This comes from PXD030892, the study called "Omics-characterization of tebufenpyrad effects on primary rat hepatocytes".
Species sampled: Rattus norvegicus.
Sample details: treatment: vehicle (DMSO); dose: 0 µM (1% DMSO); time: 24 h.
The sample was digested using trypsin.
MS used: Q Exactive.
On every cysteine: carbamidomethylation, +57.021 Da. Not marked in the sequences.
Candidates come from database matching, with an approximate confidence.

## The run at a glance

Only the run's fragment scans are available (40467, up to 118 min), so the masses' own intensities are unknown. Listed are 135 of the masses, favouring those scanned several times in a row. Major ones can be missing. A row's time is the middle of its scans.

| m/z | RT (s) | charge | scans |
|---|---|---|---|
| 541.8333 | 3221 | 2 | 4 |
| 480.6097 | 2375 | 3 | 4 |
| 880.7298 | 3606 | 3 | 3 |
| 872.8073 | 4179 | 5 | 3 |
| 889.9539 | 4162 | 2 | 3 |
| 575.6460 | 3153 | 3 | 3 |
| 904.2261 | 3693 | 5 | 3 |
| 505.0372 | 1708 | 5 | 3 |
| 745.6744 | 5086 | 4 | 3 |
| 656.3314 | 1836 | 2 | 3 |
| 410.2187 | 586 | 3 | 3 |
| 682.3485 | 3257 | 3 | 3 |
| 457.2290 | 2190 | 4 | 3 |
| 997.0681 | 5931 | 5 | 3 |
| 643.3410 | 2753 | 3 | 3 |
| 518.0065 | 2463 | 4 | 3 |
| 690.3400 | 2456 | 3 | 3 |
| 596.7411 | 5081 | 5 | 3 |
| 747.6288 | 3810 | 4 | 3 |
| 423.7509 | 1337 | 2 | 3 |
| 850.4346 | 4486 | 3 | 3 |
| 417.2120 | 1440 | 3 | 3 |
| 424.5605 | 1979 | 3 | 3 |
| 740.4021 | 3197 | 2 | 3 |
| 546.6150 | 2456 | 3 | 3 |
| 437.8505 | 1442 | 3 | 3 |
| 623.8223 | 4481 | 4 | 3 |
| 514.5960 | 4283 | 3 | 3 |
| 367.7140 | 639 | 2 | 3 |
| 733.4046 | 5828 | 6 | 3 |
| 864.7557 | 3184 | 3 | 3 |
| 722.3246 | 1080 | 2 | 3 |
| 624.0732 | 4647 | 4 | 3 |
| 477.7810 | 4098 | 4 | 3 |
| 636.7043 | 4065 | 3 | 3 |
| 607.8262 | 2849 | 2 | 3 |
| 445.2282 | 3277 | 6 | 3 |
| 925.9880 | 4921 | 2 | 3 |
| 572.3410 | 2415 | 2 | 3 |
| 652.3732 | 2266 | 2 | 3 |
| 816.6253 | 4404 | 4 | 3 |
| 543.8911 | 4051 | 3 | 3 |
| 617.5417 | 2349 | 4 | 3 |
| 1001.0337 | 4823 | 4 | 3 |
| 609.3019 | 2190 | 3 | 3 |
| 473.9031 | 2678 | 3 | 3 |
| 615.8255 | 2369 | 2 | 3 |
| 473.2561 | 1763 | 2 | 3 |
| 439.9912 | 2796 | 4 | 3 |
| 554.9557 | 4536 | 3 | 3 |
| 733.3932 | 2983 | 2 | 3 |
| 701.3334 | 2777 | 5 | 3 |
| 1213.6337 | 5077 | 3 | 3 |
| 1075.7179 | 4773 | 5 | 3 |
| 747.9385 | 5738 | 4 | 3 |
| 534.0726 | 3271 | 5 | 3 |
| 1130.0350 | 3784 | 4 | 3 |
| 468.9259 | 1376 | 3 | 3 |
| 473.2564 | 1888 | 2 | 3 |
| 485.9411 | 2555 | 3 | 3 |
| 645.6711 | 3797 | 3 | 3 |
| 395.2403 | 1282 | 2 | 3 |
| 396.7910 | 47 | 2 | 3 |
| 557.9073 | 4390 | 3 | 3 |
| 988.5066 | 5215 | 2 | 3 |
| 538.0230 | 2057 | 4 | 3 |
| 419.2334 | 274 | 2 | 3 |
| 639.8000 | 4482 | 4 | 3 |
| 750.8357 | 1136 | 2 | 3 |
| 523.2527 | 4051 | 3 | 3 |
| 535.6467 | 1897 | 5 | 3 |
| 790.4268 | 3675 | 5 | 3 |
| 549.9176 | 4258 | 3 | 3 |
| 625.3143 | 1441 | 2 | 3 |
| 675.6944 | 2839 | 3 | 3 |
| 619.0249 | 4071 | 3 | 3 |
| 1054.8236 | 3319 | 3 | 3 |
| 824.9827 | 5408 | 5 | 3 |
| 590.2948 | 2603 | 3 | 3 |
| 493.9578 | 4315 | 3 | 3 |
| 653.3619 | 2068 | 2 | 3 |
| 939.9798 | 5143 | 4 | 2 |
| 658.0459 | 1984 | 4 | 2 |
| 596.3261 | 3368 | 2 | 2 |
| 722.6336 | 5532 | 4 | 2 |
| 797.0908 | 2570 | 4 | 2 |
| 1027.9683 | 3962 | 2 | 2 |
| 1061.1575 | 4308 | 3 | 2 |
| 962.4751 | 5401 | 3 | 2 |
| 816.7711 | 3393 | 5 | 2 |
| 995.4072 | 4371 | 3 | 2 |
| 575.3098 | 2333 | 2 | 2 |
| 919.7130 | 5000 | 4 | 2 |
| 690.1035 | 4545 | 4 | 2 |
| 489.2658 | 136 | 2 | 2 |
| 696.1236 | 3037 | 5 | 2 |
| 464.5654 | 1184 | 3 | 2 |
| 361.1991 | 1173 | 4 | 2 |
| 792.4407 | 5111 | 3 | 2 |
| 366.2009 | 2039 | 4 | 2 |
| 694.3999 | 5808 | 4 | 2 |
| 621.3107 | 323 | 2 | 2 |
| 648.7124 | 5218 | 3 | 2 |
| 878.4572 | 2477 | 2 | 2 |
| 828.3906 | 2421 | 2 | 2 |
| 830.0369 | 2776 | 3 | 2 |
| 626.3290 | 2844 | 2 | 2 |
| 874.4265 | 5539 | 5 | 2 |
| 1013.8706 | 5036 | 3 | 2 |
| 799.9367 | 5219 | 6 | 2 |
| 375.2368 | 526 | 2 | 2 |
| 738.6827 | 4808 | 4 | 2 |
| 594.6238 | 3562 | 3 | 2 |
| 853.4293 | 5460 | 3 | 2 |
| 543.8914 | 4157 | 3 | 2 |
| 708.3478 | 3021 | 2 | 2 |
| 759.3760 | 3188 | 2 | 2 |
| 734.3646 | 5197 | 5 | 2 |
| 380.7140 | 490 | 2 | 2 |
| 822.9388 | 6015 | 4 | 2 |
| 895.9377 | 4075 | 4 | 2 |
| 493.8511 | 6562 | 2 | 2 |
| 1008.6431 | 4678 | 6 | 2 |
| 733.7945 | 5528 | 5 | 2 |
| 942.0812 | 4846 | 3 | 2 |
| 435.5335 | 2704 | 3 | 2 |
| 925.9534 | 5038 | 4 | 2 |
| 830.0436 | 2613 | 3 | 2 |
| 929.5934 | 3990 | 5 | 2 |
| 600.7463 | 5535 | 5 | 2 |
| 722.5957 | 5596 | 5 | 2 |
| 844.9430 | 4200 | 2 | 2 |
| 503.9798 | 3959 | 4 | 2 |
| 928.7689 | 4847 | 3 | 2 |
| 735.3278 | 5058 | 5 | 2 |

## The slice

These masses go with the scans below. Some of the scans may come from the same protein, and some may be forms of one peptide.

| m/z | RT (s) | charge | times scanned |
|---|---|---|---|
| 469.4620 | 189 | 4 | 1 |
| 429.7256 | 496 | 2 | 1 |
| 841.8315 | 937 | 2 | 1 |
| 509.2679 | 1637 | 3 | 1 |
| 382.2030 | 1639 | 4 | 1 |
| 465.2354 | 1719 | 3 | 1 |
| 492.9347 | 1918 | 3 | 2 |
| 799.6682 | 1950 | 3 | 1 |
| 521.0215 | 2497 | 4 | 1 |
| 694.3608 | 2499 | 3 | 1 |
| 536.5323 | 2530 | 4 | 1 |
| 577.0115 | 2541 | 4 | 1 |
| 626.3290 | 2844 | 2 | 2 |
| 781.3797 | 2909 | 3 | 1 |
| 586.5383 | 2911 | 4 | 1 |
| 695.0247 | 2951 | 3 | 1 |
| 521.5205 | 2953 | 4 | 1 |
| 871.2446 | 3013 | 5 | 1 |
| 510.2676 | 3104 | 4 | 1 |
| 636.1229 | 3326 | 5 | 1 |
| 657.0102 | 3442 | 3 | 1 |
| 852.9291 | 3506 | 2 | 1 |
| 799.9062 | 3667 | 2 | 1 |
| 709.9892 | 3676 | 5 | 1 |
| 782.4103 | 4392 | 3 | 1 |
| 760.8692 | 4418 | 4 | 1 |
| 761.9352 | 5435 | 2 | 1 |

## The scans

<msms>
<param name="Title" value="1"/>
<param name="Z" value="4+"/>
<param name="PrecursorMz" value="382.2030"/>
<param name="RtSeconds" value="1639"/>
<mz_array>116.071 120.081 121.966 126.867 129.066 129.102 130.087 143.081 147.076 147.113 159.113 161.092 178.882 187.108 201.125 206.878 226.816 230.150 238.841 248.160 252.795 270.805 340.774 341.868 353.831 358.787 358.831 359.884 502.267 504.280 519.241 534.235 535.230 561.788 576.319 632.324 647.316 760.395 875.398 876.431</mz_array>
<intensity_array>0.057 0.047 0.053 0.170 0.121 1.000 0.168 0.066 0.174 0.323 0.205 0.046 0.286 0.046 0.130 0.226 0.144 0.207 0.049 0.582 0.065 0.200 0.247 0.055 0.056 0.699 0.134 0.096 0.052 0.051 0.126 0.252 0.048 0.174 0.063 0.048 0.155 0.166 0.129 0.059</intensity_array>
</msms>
Peptide: SSTKDLLFRDDTK
Assignment confidence: 0.90
Next best: none close
Protein: Serotransferrin (Tf, P12346)
Annotated peaks: 129.102 = y_1-H2O, 248.160 = y_2, 147.113 = y_1, 230.150 = y_2-H2O, 147.076 = a_2, 561.788 = y_9++, 130.087 = y_1-NH3, 519.241 = b_5, 116.071 = y_2-NH3++, 504.280 = y_8++, 632.324 = b_6, 120.081 = imm F

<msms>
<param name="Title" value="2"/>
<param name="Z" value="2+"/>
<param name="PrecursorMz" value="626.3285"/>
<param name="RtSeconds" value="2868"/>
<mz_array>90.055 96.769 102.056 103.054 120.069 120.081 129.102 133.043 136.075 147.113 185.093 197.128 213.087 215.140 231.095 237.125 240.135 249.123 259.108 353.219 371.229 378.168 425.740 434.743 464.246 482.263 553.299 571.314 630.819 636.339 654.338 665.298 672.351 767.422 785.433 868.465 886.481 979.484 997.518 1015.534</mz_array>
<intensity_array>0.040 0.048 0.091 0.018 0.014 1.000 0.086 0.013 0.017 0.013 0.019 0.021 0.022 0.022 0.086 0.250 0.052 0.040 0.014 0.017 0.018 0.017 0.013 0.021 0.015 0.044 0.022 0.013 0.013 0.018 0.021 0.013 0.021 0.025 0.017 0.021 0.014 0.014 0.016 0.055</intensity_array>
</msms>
Peptide: EKLEATITEFA
Assignment confidence: 0.99
Next best: none close
Protein: Thioredoxin (Txn, P11232)
Annotated peaks: 120.081 = imm F, 237.125 = y_2, 102.056 = a_1, 1015.534 = b_9, 240.135 = b_2-H2O, 482.263 = b_4-H2O, 90.055 = y_1, 767.422 = b_7-H2O, 553.299 = b_5-H2O, 215.140 = internal TI, 654.338 = b_6-H2O, 868.465 = b_8-H2O, 197.128 = internal TI-H2O, 672.351 = b_6, 434.743 = b_8-H2O++, 371.229 = b_3, 378.168 = internal TEF, 353.219 = b_3-H2O, 785.433 = b_7, 997.518 = b_9-H2O, 886.481 = b_8, 571.314 = b_5

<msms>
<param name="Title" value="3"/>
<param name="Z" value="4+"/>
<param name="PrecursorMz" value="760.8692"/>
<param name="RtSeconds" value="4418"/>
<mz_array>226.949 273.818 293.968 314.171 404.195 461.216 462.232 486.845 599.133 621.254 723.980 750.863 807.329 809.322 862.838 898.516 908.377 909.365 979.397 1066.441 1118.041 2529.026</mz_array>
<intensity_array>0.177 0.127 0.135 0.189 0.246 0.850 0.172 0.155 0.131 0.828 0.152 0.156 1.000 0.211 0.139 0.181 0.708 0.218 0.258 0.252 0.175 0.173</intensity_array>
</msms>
Peptide: EAFQEALAAAGDKLVVVDFSATWCGPCK
Assignment confidence: 0.90
Next best: none close
Protein: Thioredoxin (Txn, P11232)
Annotated peaks: 807.329 = y_6, 461.216 = y_4, 621.254 = y_5, 908.377 = y_7, 979.397 = y_8, 1066.441 = y_9, 404.195 = y_3, 314.171 = internal EAL, 1118.041 = y_21-NH3++

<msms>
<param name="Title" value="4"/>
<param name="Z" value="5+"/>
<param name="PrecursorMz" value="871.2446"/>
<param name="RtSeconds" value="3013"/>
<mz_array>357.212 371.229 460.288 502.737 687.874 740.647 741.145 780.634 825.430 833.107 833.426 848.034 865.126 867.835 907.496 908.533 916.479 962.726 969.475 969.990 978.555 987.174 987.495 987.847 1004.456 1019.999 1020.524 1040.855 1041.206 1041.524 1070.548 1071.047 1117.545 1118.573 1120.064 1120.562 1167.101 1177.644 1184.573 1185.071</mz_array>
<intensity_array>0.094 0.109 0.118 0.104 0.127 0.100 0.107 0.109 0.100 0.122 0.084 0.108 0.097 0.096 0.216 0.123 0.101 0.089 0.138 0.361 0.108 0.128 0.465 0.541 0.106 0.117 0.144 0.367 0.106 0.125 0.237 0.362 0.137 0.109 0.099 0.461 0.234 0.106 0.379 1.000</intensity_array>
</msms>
Peptide: DLKQEDFQLLCPDGTKKPVTEFATCHLAQAPNHVVVSR isolated at M+3
Assignment confidence: 0.90
Next best: none close
Protein: Serotransferrin (Tf, P12346)
Annotated peaks: 1167.101 = y_21++, 907.496 = y_8, 1117.545 = b_9, 987.174 = y_27+++, 460.288 = y_4, 1118.573 = y_20++, 978.555 = y_9, 1004.456 = b_8, 1177.644 = y_11, 502.737 = b_8++, 916.479 = y_25+++, 357.212 = b_3

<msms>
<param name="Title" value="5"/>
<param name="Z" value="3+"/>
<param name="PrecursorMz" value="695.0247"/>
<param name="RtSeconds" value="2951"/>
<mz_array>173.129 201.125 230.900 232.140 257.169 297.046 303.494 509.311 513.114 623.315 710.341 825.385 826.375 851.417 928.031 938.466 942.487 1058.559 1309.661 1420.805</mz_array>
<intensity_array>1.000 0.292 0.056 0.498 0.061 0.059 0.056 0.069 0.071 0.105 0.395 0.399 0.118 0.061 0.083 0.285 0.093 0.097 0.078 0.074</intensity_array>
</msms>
Peptide: SLTDKTEKELLDSYIDGR
Assignment confidence: 0.90
Next best: none close
Protein: Prothrombin (F2, P18292)
Annotated peaks: 173.129 = a_2, 232.140 = y_2, 825.385 = y_7, 710.341 = y_6, 201.125 = b_2, 938.466 = y_8, 623.315 = y_5

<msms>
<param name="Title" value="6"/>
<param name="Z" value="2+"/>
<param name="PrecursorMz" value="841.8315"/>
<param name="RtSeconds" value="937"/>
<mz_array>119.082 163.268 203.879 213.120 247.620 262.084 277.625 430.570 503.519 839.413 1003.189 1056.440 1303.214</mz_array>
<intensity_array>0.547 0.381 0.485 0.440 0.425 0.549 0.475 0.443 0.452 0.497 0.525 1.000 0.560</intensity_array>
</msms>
Peptide: TCDSYGCGQYSTQR
Assignment confidence: 0.60
Next best: none close
Protein: Leukocyte cell-derived chemotaxin-2 (Lect2, A6KAM7), if the peptide is right
Annotated peaks: 1056.440 = y_9, 262.084 = b_2, 839.413 = y_7

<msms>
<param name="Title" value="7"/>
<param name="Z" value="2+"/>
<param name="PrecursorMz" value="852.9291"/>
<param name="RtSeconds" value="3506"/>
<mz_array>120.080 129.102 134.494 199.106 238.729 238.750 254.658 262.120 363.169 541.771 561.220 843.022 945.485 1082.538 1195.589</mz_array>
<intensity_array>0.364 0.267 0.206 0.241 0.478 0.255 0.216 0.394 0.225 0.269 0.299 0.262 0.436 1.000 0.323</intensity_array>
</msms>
Peptide: FNTFIHEDIWNIR
Assignment confidence: 0.90
Next best: none close
Protein: Ribonuclease 4 (Rnase4, O55004)
Annotated peaks: 1082.538 = y_8, 945.485 = y_7, 262.120 = b_2, 120.080 = imm F, 541.771 = y_8++, 363.169 = b_3

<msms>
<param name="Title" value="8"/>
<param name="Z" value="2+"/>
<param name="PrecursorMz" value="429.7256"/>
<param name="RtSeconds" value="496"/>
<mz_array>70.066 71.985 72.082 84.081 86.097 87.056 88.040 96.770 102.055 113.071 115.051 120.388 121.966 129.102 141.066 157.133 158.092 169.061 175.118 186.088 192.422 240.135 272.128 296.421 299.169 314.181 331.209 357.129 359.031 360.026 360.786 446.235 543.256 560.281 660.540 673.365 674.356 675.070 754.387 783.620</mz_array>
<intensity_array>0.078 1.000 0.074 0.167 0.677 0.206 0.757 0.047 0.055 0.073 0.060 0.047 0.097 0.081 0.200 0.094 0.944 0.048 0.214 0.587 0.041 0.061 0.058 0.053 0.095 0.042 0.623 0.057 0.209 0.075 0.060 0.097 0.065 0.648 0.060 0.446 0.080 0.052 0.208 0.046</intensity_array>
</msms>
Peptide: NAINDGVR
Assignment confidence: 0.99
Next best: none close
Protein: Leukocyte cell-derived chemotaxin-2 (Lect2, A6KAM7)
Annotated peaks: 158.092 = a_2, 88.040 = imm D, 86.097 = imm L/I, 560.281 = y_5, 331.209 = y_3, 186.088 = b_2, 673.365 = y_6, 175.118 = y_1, 87.056 = a_1, 446.235 = y_4, 299.169 = b_3, 72.082 = imm V, 543.256 = y_5-NH3, 272.128 = y_5-NH3++, 169.061 = b_2-NH3, 314.181 = y_3-NH3

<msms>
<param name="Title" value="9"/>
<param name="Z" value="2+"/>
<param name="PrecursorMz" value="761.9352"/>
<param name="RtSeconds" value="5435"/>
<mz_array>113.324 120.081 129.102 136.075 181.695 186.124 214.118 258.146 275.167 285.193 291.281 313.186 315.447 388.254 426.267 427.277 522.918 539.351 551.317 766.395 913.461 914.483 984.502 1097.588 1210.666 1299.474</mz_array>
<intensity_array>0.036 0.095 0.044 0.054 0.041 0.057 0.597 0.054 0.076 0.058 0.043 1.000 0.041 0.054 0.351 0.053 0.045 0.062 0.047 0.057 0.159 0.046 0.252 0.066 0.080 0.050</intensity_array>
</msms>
Peptide: AAAVLLAVGM[+15.9949]RAAHR
Assignment confidence: 0.85
Next best: none close
Protein: Histidine triad nucleotide binding protein 2 (Hint2, D4AB01)
Annotated peaks: 313.186 = b_4, 214.118 = b_3, 426.267 = b_5, 984.502 = y_9, 913.461 = y_8, 1210.666 = y_11, 1097.588 = y_10, 539.351 = b_6, 186.124 = a_3

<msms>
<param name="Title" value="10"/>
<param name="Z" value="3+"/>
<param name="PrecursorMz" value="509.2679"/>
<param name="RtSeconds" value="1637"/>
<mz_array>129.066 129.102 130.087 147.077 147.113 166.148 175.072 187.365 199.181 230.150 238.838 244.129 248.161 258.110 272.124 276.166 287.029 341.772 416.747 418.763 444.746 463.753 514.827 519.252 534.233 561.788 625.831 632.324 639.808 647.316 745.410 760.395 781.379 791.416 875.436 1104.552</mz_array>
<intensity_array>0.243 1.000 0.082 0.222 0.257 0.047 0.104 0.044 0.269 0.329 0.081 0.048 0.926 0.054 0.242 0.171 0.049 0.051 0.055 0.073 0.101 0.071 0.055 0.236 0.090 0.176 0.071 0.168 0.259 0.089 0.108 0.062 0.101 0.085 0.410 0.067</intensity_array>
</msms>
The same neutral mass as scan 1, at another charge and at about the same time. Recurring here: scan 1's b_6, y_1, y_2 and y_9++.
Peptide: SSTKDLLFRDDTK
Assignment confidence: 0.99
Next best: none close
Protein: Serotransferrin (Tf, P12346)
Annotated peaks: 129.102 = y_1-H2O, 248.161 = y_2, 875.436 = b_8-NH3, 230.150 = y_2-H2O, 639.808 = b_11++, 147.113 = y_1, 147.077 = a_2, 561.788 = y_9++, 632.324 = b_6, 745.410 = b_7, 175.072 = b_2, 781.379 = y_6, 534.233 = internal FRDD, 130.087 = y_1-NH3, 625.831 = y_10++, 1104.552 = y_9-H2O, 258.110 = b_3-H2O, 244.129 = internal KD

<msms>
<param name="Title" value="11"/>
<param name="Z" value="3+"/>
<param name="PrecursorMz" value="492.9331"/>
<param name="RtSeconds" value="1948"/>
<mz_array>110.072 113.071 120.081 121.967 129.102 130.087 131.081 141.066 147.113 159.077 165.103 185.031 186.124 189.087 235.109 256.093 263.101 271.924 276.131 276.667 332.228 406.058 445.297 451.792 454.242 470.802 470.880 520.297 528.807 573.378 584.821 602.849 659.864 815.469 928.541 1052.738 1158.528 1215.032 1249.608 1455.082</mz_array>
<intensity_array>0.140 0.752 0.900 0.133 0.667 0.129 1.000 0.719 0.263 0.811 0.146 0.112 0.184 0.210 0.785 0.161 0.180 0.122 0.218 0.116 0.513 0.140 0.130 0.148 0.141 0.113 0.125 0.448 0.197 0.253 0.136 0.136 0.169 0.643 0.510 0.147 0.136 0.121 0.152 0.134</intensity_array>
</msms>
Peptide: GTDFQLNQLQGKK
Assignment confidence: 0.99
Next best: none close
Protein: Serotransferrin (Tf, P12346)
Annotated peaks: 131.081 = a_2, 120.081 = imm F, 159.077 = b_2, 235.109 = internal DF-CO, 141.066 = b_2-H2O, 129.102 = y_1-H2O, 815.469 = y_7, 332.228 = y_3, 928.541 = y_8, 520.297 = y_9-NH3++, 147.113 = y_1, 573.378 = y_5, 528.807 = y_9++, 186.124 = internal GK, 263.101 = internal DF, 659.864 = y_11++, 256.093 = b_3-H2O, 130.087 = y_1-NH3

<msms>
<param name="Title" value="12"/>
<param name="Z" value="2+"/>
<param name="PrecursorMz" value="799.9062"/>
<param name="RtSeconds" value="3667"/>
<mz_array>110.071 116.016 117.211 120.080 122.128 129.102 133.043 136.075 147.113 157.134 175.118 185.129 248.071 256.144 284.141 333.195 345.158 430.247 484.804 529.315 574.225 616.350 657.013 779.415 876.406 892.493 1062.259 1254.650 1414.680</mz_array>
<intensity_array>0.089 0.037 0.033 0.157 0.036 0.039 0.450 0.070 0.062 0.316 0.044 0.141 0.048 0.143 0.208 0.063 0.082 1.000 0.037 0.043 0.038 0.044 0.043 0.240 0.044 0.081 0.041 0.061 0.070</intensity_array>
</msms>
Peptide: ALCSFQIYSVPWK
Assignment confidence: 0.99
Next best: none close
Protein: Cystatin-C (Cst3, P14841)
Annotated peaks: 430.247 = y_3, 133.043 = imm C(cam), 157.134 = a_2, 779.415 = y_6, 284.141 = internal PW, 120.080 = imm F, 256.144 = internal PW-CO, 185.129 = b_2, 345.158 = b_3, 892.493 = y_7, 1414.680 = y_11, 136.075 = imm Y, 333.195 = y_2, 147.113 = y_1, 1254.650 = y_10, 248.071 = internal CS, 616.350 = y_5, 529.315 = y_4, 129.102 = y_1-H2O

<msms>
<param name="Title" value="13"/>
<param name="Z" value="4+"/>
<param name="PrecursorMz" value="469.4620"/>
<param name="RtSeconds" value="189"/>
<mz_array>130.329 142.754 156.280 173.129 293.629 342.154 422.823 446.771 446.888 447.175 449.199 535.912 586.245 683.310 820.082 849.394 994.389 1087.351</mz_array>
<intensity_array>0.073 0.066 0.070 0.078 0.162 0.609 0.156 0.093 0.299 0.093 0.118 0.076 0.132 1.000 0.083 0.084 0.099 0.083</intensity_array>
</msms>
Peptide: VTDCRETGSSVPHNCR
Assignment confidence: 0.60
Next best: none close
Protein: Ribonuclease 4 (Rnase4, O55004), if the peptide is right
Annotated peaks: 683.310 = y_5, 342.154 = y_5++, 293.629 = y_4++, 586.245 = y_4, 449.199 = y_3, 173.129 = a_2

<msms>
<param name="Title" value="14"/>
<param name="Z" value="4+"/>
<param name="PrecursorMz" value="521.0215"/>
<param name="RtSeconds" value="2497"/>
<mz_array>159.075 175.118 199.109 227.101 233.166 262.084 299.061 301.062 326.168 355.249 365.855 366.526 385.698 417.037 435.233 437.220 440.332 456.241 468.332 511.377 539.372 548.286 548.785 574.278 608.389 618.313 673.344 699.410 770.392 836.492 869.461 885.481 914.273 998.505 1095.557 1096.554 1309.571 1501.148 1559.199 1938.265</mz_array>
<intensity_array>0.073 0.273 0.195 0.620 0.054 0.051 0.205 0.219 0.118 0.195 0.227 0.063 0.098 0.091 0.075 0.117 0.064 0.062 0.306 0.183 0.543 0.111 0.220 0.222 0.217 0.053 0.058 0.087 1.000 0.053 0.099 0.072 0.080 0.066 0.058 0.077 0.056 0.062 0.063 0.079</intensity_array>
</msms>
Peptide: RVVIACEGTPEVPVHFDR
Assignment confidence: 0.99
Next best: none close
Protein: Ribonuclease 4 (Rnase4, O55004)
Annotated peaks: 770.392 = y_6, 227.101 = internal PE, 539.372 = b_5, 468.332 = b_4, 175.118 = y_1, 365.855 = y_9+++, 574.278 = y_4, 355.249 = b_3, 199.109 = internal TP, 437.220 = y_3, 548.286 = y_9++, 869.461 = y_7, 385.698 = y_6++, 699.410 = b_6, 1096.554 = y_9 iso1, 435.233 = y_7++, 159.075 = internal GT, 998.505 = y_8, 440.332 = a_4, 1095.557 = y_9, 673.344 = y_5, 618.313 = y_11-H2O++

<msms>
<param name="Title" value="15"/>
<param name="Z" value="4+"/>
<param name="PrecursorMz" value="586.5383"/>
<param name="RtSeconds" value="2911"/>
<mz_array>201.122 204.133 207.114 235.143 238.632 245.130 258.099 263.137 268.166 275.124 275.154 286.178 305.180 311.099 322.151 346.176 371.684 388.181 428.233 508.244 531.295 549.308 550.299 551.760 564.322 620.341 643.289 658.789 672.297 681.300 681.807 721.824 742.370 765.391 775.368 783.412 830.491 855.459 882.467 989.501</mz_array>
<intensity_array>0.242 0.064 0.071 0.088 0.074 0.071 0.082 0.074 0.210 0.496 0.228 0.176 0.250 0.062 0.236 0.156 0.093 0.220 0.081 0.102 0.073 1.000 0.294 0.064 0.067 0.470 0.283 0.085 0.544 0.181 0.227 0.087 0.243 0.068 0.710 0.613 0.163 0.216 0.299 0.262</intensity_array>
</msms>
Peptide: HHPGVDVLCSDGSVVYAPFTGK isolated at M+1
Assignment confidence: 0.99
Next best: none close
Protein: Leukocyte cell-derived chemotaxin-2 (Lect2, A6KAM7)
Annotated peaks: 549.308 = y_5, 783.412 = y_7, 672.297 = b_13-H2O++, 275.124 = b_2, 620.341 = y_6, 882.467 = y_8, 643.289 = b_6, 305.180 = y_3, 742.370 = b_7, 322.151 = b_6++, 275.154 = y_5++, 681.807 = b_13++ iso1, 855.459 = b_8, 268.166 = internal SVV-H2O, 681.300 = b_13++, 286.178 = internal SVV, 346.176 = internal PFT, 508.244 = b_9++, 371.684 = b_7++, 235.143 = internal VY-CO, 721.824 = b_14-H2O++, 428.233 = b_8++, 263.137 = internal VY, 531.295 = y_5-H2O, 245.130 = internal PF, 765.391 = y_7-H2O, 204.133 = y_2, 551.760 = b_10++

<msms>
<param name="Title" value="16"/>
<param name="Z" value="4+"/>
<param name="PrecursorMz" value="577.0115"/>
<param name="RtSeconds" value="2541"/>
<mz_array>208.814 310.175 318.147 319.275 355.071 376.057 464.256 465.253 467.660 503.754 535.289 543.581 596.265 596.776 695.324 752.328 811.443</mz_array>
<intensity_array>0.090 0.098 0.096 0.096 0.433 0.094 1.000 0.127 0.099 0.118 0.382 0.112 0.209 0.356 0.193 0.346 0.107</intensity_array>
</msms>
Peptide: INHCKFDEFFSQGCAPGYK
Assignment confidence: 0.90
Next best: none close
Protein: Serotransferrin (Tf, P12346)
Annotated peaks: 464.256 = y_4, 535.289 = y_5, 752.328 = y_7, 596.265 = b_9++, 695.324 = y_6, 310.175 = y_2, 318.147 = internal PGY

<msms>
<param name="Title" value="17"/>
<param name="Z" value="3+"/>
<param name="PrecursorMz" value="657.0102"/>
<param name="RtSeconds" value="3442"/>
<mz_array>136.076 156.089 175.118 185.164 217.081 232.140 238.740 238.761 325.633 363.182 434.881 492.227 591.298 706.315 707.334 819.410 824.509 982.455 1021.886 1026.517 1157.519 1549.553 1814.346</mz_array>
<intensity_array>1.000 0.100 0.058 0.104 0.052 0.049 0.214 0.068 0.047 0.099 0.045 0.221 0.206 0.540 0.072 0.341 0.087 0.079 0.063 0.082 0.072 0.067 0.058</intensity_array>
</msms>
Peptide: KQLVAGINYYLDVEMGR
Assignment confidence: 0.99
Next best: none close
Protein: Cystatin-C (Cst3, P14841)
Annotated peaks: 136.076 = imm Y, 706.315 = y_6, 819.410 = y_7, 492.227 = y_4, 591.298 = y_5, 363.182 = y_3, 824.509 = b_8, 982.455 = y_8, 175.118 = y_1, 232.140 = y_2

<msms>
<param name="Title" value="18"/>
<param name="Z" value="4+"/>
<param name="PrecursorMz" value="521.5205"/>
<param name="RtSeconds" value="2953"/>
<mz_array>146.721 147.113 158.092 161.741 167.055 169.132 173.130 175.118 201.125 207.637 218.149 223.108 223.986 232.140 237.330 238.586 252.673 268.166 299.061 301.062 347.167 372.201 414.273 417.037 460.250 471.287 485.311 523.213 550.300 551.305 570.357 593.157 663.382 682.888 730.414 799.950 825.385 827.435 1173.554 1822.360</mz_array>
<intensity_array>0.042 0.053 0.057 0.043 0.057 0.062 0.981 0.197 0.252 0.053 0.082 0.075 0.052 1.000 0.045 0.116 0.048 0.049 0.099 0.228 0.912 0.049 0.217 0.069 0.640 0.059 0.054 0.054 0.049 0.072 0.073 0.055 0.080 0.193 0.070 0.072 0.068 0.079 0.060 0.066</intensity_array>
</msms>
Peptide: SLTDKTEKELLDSYIDGR
Assignment confidence: 0.90
Next best: none close
Protein: Prothrombin (F2, P18292)
Annotated peaks: 232.140 = y_2, 173.130 = a_2, 347.167 = y_3, 460.250 = y_4, 201.125 = b_2, 175.118 = y_1, 158.092 = y_1-NH3

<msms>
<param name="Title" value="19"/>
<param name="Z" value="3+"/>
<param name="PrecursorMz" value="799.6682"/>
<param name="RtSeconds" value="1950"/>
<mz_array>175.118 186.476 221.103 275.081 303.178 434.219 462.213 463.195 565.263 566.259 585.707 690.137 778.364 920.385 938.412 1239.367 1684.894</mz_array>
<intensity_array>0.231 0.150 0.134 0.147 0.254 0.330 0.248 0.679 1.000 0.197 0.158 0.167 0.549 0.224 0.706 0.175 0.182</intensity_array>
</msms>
Peptide: QHVDPEGTGGSDNYCNVMMQR isolated at M+2
Assignment confidence: 0.90
Next best: none close
Protein: Ribonuclease 4 (Rnase4, O55004)
Annotated peaks: 565.263 = y_4, 938.412 = y_7, 463.195 = b_4-NH3, 778.364 = y_6, 434.219 = y_3, 303.178 = y_2, 462.213 = b_4-H2O, 175.118 = y_1, 275.081 = internal CN

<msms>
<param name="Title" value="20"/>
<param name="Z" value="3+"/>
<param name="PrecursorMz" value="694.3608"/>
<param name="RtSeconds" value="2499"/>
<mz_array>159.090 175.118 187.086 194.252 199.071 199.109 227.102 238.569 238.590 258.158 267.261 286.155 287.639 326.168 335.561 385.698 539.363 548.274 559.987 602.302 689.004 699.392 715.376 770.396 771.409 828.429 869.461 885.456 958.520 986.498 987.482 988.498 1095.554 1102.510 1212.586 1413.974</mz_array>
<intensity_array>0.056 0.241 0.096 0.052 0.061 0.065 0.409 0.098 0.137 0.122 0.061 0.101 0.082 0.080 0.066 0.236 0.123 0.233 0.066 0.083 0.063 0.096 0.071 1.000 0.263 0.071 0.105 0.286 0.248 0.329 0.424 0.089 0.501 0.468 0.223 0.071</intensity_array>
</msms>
Same neutral mass as scan 14, in a different charge state and at about the same time. The peaks in common include that scan's b_5, y_1, y_6, y_6++, y_7, y_9 and y_9++.
Peptide: RVVIACEGTPEVPVHFDR
Assignment confidence: 0.99
Next best: none close
Protein: Ribonuclease 4 (Rnase4, O55004)
Annotated peaks: 770.396 = y_6, 1095.554 = y_9, 227.102 = internal PE, 986.498 = b_9, 885.456 = b_8, 175.118 = y_1, 385.698 = y_6++, 548.274 = y_9++, 1212.586 = b_11, 539.363 = b_5, 869.461 = y_7, 699.392 = b_6, 287.639 = y_4++, 326.168 = internal PEV, 828.429 = b_7, 199.109 = internal TP

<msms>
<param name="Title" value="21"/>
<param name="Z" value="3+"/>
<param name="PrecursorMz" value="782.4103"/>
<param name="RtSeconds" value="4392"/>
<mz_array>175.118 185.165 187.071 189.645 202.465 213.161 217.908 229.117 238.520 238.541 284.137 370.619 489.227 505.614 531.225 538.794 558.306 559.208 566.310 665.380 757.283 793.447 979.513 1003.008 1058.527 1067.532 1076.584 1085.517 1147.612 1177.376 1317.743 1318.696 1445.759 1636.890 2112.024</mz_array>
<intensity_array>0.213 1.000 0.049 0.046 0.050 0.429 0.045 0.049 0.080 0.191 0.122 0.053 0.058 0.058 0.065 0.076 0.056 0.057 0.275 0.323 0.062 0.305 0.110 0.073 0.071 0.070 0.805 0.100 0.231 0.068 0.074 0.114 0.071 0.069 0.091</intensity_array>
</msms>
Peptide: IVEGWDAEKGIAPWQVMLFR
Assignment confidence: 0.90
Next best: none close
Protein: Prothrombin (F2, P18292)
Annotated peaks: 185.165 = a_2, 1076.584 = y_8, 213.161 = b_2, 665.380 = y_5, 793.447 = y_6, 566.310 = y_4, 1147.612 = y_9, 175.118 = y_1, 979.513 = y_7, 1085.517 = b_10, 538.794 = y_8++, 1058.527 = y_18-NH3++, 1067.532 = b_10-H2O, 187.071 = internal EG, 229.117 = internal VE

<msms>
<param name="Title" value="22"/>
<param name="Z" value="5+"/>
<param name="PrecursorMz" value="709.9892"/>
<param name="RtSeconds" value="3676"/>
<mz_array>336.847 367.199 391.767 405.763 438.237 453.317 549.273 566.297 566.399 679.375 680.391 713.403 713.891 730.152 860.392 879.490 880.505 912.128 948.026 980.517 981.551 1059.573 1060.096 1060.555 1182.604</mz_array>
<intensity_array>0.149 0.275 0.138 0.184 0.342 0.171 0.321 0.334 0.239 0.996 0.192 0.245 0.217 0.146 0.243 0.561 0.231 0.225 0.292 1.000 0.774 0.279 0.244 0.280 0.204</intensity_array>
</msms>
Peptide: LKKPVPFSDYIHPVCLPDKQTVTSLLQAGYK isolated at M+3
Assignment confidence: 0.90
Next best: none close
Protein: Prothrombin (F2, P18292)
Annotated peaks: 679.375 = y_6, 879.490 = y_8, 438.237 = y_4, 566.297 = y_5, 549.273 = y_5-NH3, 948.026 = b_16++, 1059.573 = y_19++, 367.199 = y_3, 713.403 = b_12++, 566.399 = b_5, 405.763 = b_7++, 453.317 = internal KKPV

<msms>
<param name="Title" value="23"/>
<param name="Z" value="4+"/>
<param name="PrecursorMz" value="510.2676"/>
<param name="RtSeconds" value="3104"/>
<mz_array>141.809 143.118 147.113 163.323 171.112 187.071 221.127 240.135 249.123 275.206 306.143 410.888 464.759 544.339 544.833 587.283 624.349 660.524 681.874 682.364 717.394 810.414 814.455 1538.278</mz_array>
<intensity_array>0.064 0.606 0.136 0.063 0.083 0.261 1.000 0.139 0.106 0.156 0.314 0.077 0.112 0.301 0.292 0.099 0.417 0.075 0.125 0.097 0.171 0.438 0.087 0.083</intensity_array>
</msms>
Peptide: TFGLGEADCGLRPLFEKK
Assignment confidence: 0.99
Next best: none close
Protein: Prothrombin (F2, P18292)
Annotated peaks: 221.127 = a_2, 143.118 = internal GL-CO, 810.414 = y_14++, 624.349 = y_10++, 306.143 = b_3, 544.339 = y_9++, 187.071 = internal GE, 717.394 = y_12++, 275.206 = y_2, 147.113 = y_1, 681.874 = y_11++, 249.123 = b_2, 587.283 = b_6-H2O, 171.112 = internal GL

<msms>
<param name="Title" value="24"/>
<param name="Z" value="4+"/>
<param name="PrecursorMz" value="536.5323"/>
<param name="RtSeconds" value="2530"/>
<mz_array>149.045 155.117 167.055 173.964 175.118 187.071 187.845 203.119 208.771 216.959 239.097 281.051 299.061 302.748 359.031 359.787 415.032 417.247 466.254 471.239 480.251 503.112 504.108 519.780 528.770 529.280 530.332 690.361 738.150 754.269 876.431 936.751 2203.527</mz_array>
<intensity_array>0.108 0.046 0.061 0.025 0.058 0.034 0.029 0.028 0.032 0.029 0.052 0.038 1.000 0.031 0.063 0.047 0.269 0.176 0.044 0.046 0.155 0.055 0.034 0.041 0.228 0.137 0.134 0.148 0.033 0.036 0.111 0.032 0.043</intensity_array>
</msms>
Peptide: SRGSKENLSPPLGECLLER isolated at M+1
Assignment confidence: 0.90
Next best: none close
Protein: Prothrombin (F2, P18292)
Annotated peaks: 528.770 = b_10++, 417.247 = y_3, 480.251 = b_9++, 690.361 = y_5, 530.332 = y_4, 876.431 = y_7, 175.118 = y_1, 471.239 = b_9-H2O++, 519.780 = b_10-H2O++

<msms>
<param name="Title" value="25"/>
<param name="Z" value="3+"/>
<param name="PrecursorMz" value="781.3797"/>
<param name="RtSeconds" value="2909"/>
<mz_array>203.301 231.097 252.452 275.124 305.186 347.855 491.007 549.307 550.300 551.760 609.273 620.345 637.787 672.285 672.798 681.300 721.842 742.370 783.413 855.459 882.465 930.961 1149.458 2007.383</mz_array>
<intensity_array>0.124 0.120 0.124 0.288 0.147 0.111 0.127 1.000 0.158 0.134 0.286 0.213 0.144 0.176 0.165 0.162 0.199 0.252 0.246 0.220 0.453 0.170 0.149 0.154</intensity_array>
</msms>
Peptide: HHPGVDVLCSDGSVVYAPFTGK
Assignment confidence: 0.99
Next best: none close
Protein: Leukocyte cell-derived chemotaxin-2 (Lect2, A6KAM7)
Annotated peaks: 549.307 = y_5, 882.465 = y_8, 275.124 = b_2, 609.273 = b_11++, 742.370 = b_7, 783.413 = y_7, 855.459 = b_8, 620.345 = y_6, 721.842 = b_14-H2O++, 672.285 = b_13-H2O++, 681.300 = b_13++, 305.186 = y_3, 637.787 = b_12++, 551.760 = b_10++

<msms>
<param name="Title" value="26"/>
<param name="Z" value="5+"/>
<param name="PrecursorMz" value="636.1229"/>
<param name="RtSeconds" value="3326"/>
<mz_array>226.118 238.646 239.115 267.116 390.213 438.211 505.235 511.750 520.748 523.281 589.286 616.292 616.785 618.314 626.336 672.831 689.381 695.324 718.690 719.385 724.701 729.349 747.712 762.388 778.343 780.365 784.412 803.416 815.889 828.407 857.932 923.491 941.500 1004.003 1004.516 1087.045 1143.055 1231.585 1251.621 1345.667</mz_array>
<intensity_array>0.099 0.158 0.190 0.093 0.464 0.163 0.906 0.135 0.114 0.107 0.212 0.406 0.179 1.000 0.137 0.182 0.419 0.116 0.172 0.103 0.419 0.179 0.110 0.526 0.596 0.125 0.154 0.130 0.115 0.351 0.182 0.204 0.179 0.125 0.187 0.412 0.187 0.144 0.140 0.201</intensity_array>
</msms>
Peptide: HTTIFEVLPQKADRDQYELLCLDNTR isolated at M+1
Assignment confidence: 0.80
Next best: HTTIFEVLPQKADRDQ[+0.9840]YELLCLDNTR, 0.05
The 1 Da shift has two readings: isotope or deamidation.
Protein: Serotransferrin (Tf, P12346)
Annotated peaks for the first candidate: 618.314 = y_5, 505.235 = y_4, 778.343 = y_6, 762.388 = b_19+++, 390.213 = y_3, 724.701 = b_18+++, 923.491 = b_8-H2O, 239.115 = b_2, 1004.516 = y_8, 729.349 = b_6, 941.500 = b_8, 226.118 = internal PQ

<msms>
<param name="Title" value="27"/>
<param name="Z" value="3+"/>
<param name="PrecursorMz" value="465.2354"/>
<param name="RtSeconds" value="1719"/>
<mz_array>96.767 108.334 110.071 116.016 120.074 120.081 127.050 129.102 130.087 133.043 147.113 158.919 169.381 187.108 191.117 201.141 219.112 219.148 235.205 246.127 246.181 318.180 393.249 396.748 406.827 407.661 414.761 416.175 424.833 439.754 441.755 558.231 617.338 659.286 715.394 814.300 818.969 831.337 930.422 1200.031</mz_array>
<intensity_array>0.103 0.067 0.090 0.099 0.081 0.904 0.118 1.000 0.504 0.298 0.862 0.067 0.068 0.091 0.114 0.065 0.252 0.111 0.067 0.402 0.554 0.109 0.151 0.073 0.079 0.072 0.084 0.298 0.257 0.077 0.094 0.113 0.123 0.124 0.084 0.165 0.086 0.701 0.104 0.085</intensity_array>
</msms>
Peptide: CLRDGGGDVAFVK
Assignment confidence: 0.99
Next best: none close
Protein: Serotransferrin (Tf, P12346)
Annotated peaks: 129.102 = y_1-H2O, 120.081 = imm F, 147.113 = y_1, 831.337 = b_8, 246.181 = y_2, 130.087 = y_1-NH3, 246.127 = a_2, 133.043 = a_1, 416.175 = b_8++, 219.112 = internal AF, 814.300 = b_8-NH3, 393.249 = y_3, 659.286 = b_6, 617.338 = y_12++, 191.117 = internal AF-CO, 318.180 = internal VAF, 930.422 = b_9, 407.661 = b_8-NH3++

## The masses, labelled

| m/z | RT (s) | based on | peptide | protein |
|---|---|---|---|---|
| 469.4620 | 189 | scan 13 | VTDCRETGSSVPHNCR (uncertain) | Rnase4, if the peptide is right |
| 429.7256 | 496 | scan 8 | NAINDGVR | Lect2 |
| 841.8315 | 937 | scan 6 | TCDSYGCGQYSTQR (uncertain) | Lect2, if the peptide is right |
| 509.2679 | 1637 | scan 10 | SSTKDLLFRDDTK | Tf |
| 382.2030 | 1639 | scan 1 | SSTKDLLFRDDTK | Tf |
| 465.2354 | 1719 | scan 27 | CLRDGGGDVAFVK | Tf |
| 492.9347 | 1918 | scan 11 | GTDFQLNQLQGKK | Tf |
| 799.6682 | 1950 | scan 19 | QHVDPEGTGGSDNYCNVMMQR isolated at M+2 | Rnase4 |
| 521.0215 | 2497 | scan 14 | RVVIACEGTPEVPVHFDR | Rnase4 |
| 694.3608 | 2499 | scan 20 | RVVIACEGTPEVPVHFDR | Rnase4 |
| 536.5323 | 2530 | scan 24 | SRGSKENLSPPLGECLLER isolated at M+1 | F2 |
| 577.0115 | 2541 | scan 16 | INHCKFDEFFSQGCAPGYK | Tf |
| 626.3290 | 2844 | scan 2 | EKLEATITEFA | Txn |
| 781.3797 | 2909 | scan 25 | HHPGVDVLCSDGSVVYAPFTGK | Lect2 |
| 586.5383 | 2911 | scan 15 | HHPGVDVLCSDGSVVYAPFTGK isolated at M+1 | Lect2 |
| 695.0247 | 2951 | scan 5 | SLTDKTEKELLDSYIDGR | F2 |
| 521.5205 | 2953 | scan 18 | SLTDKTEKELLDSYIDGR | F2 |
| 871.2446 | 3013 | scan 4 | DLKQEDFQLLCPDGTKKPVTEFATCHLAQAPNHVVVSR isolated at M+3 | Tf |
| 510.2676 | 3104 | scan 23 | TFGLGEADCGLRPLFEKK | F2 |
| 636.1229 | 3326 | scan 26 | HTTIFEVLPQKADRDQYELLCLDNTR isolated at M+1 (uncertain) | Tf |
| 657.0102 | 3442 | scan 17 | KQLVAGINYYLDVEMGR | Cst3 |
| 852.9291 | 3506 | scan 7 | FNTFIHEDIWNIR | Rnase4 |
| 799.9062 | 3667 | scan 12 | ALCSFQIYSVPWK | Cst3 |
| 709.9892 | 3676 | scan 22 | LKKPVPFSDYIHPVCLPDKQTVTSLLQAGYK isolated at M+3 | F2 |
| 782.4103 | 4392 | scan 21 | IVEGWDAEKGIAPWQVMLFR | F2 |
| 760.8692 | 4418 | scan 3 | EAFQEALAAAGDKLVVVDFSATWCGPCK | Txn |
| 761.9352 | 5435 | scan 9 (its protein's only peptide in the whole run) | AAAVLLAVGM[+15.9949]RAAHR | Hint2 (rests on one peptide) |

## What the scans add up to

- Scans 1, 4, 10, 11, 16, 26 and 27: 6 peptides of Serotransferrin (Tf, P12346). These scans cover residues 123-135, 213-251, 492-510, 572-609 and 643-655 of its 698 residues.
- Scans 2 and 3: 2 peptides of Thioredoxin (Txn, P11232). These scans cover residues 9-36 and 95-105 of its 105 residues.
- Scans 5, 18, 21, 22, 23 and 24: 5 peptides of Prothrombin (F2, P18292). These scans cover residues 201-219, 324-379 and 464-494 of its 617 residues.
- Scans 7, 14, 19 and 20: 3 peptides of Ribonuclease 4 (Rnase4, O55004). These scans cover residues 39-59, 70-82 and 130-147 of its 147 residues. Scan 13 may belong here too.
- Scans 8, 15 and 25: 2 peptides of Leukocyte cell-derived chemotaxin-2 (Lect2, A6KAM7). These scans cover residues 52-73 and 85-92 of its 151 residues. Scan 6 may belong here too.
- Scans 12 and 17: 2 peptides of Cystatin-C (Cst3, P14841). These scans cover residues 74-90 and 115-127 of its 140 residues.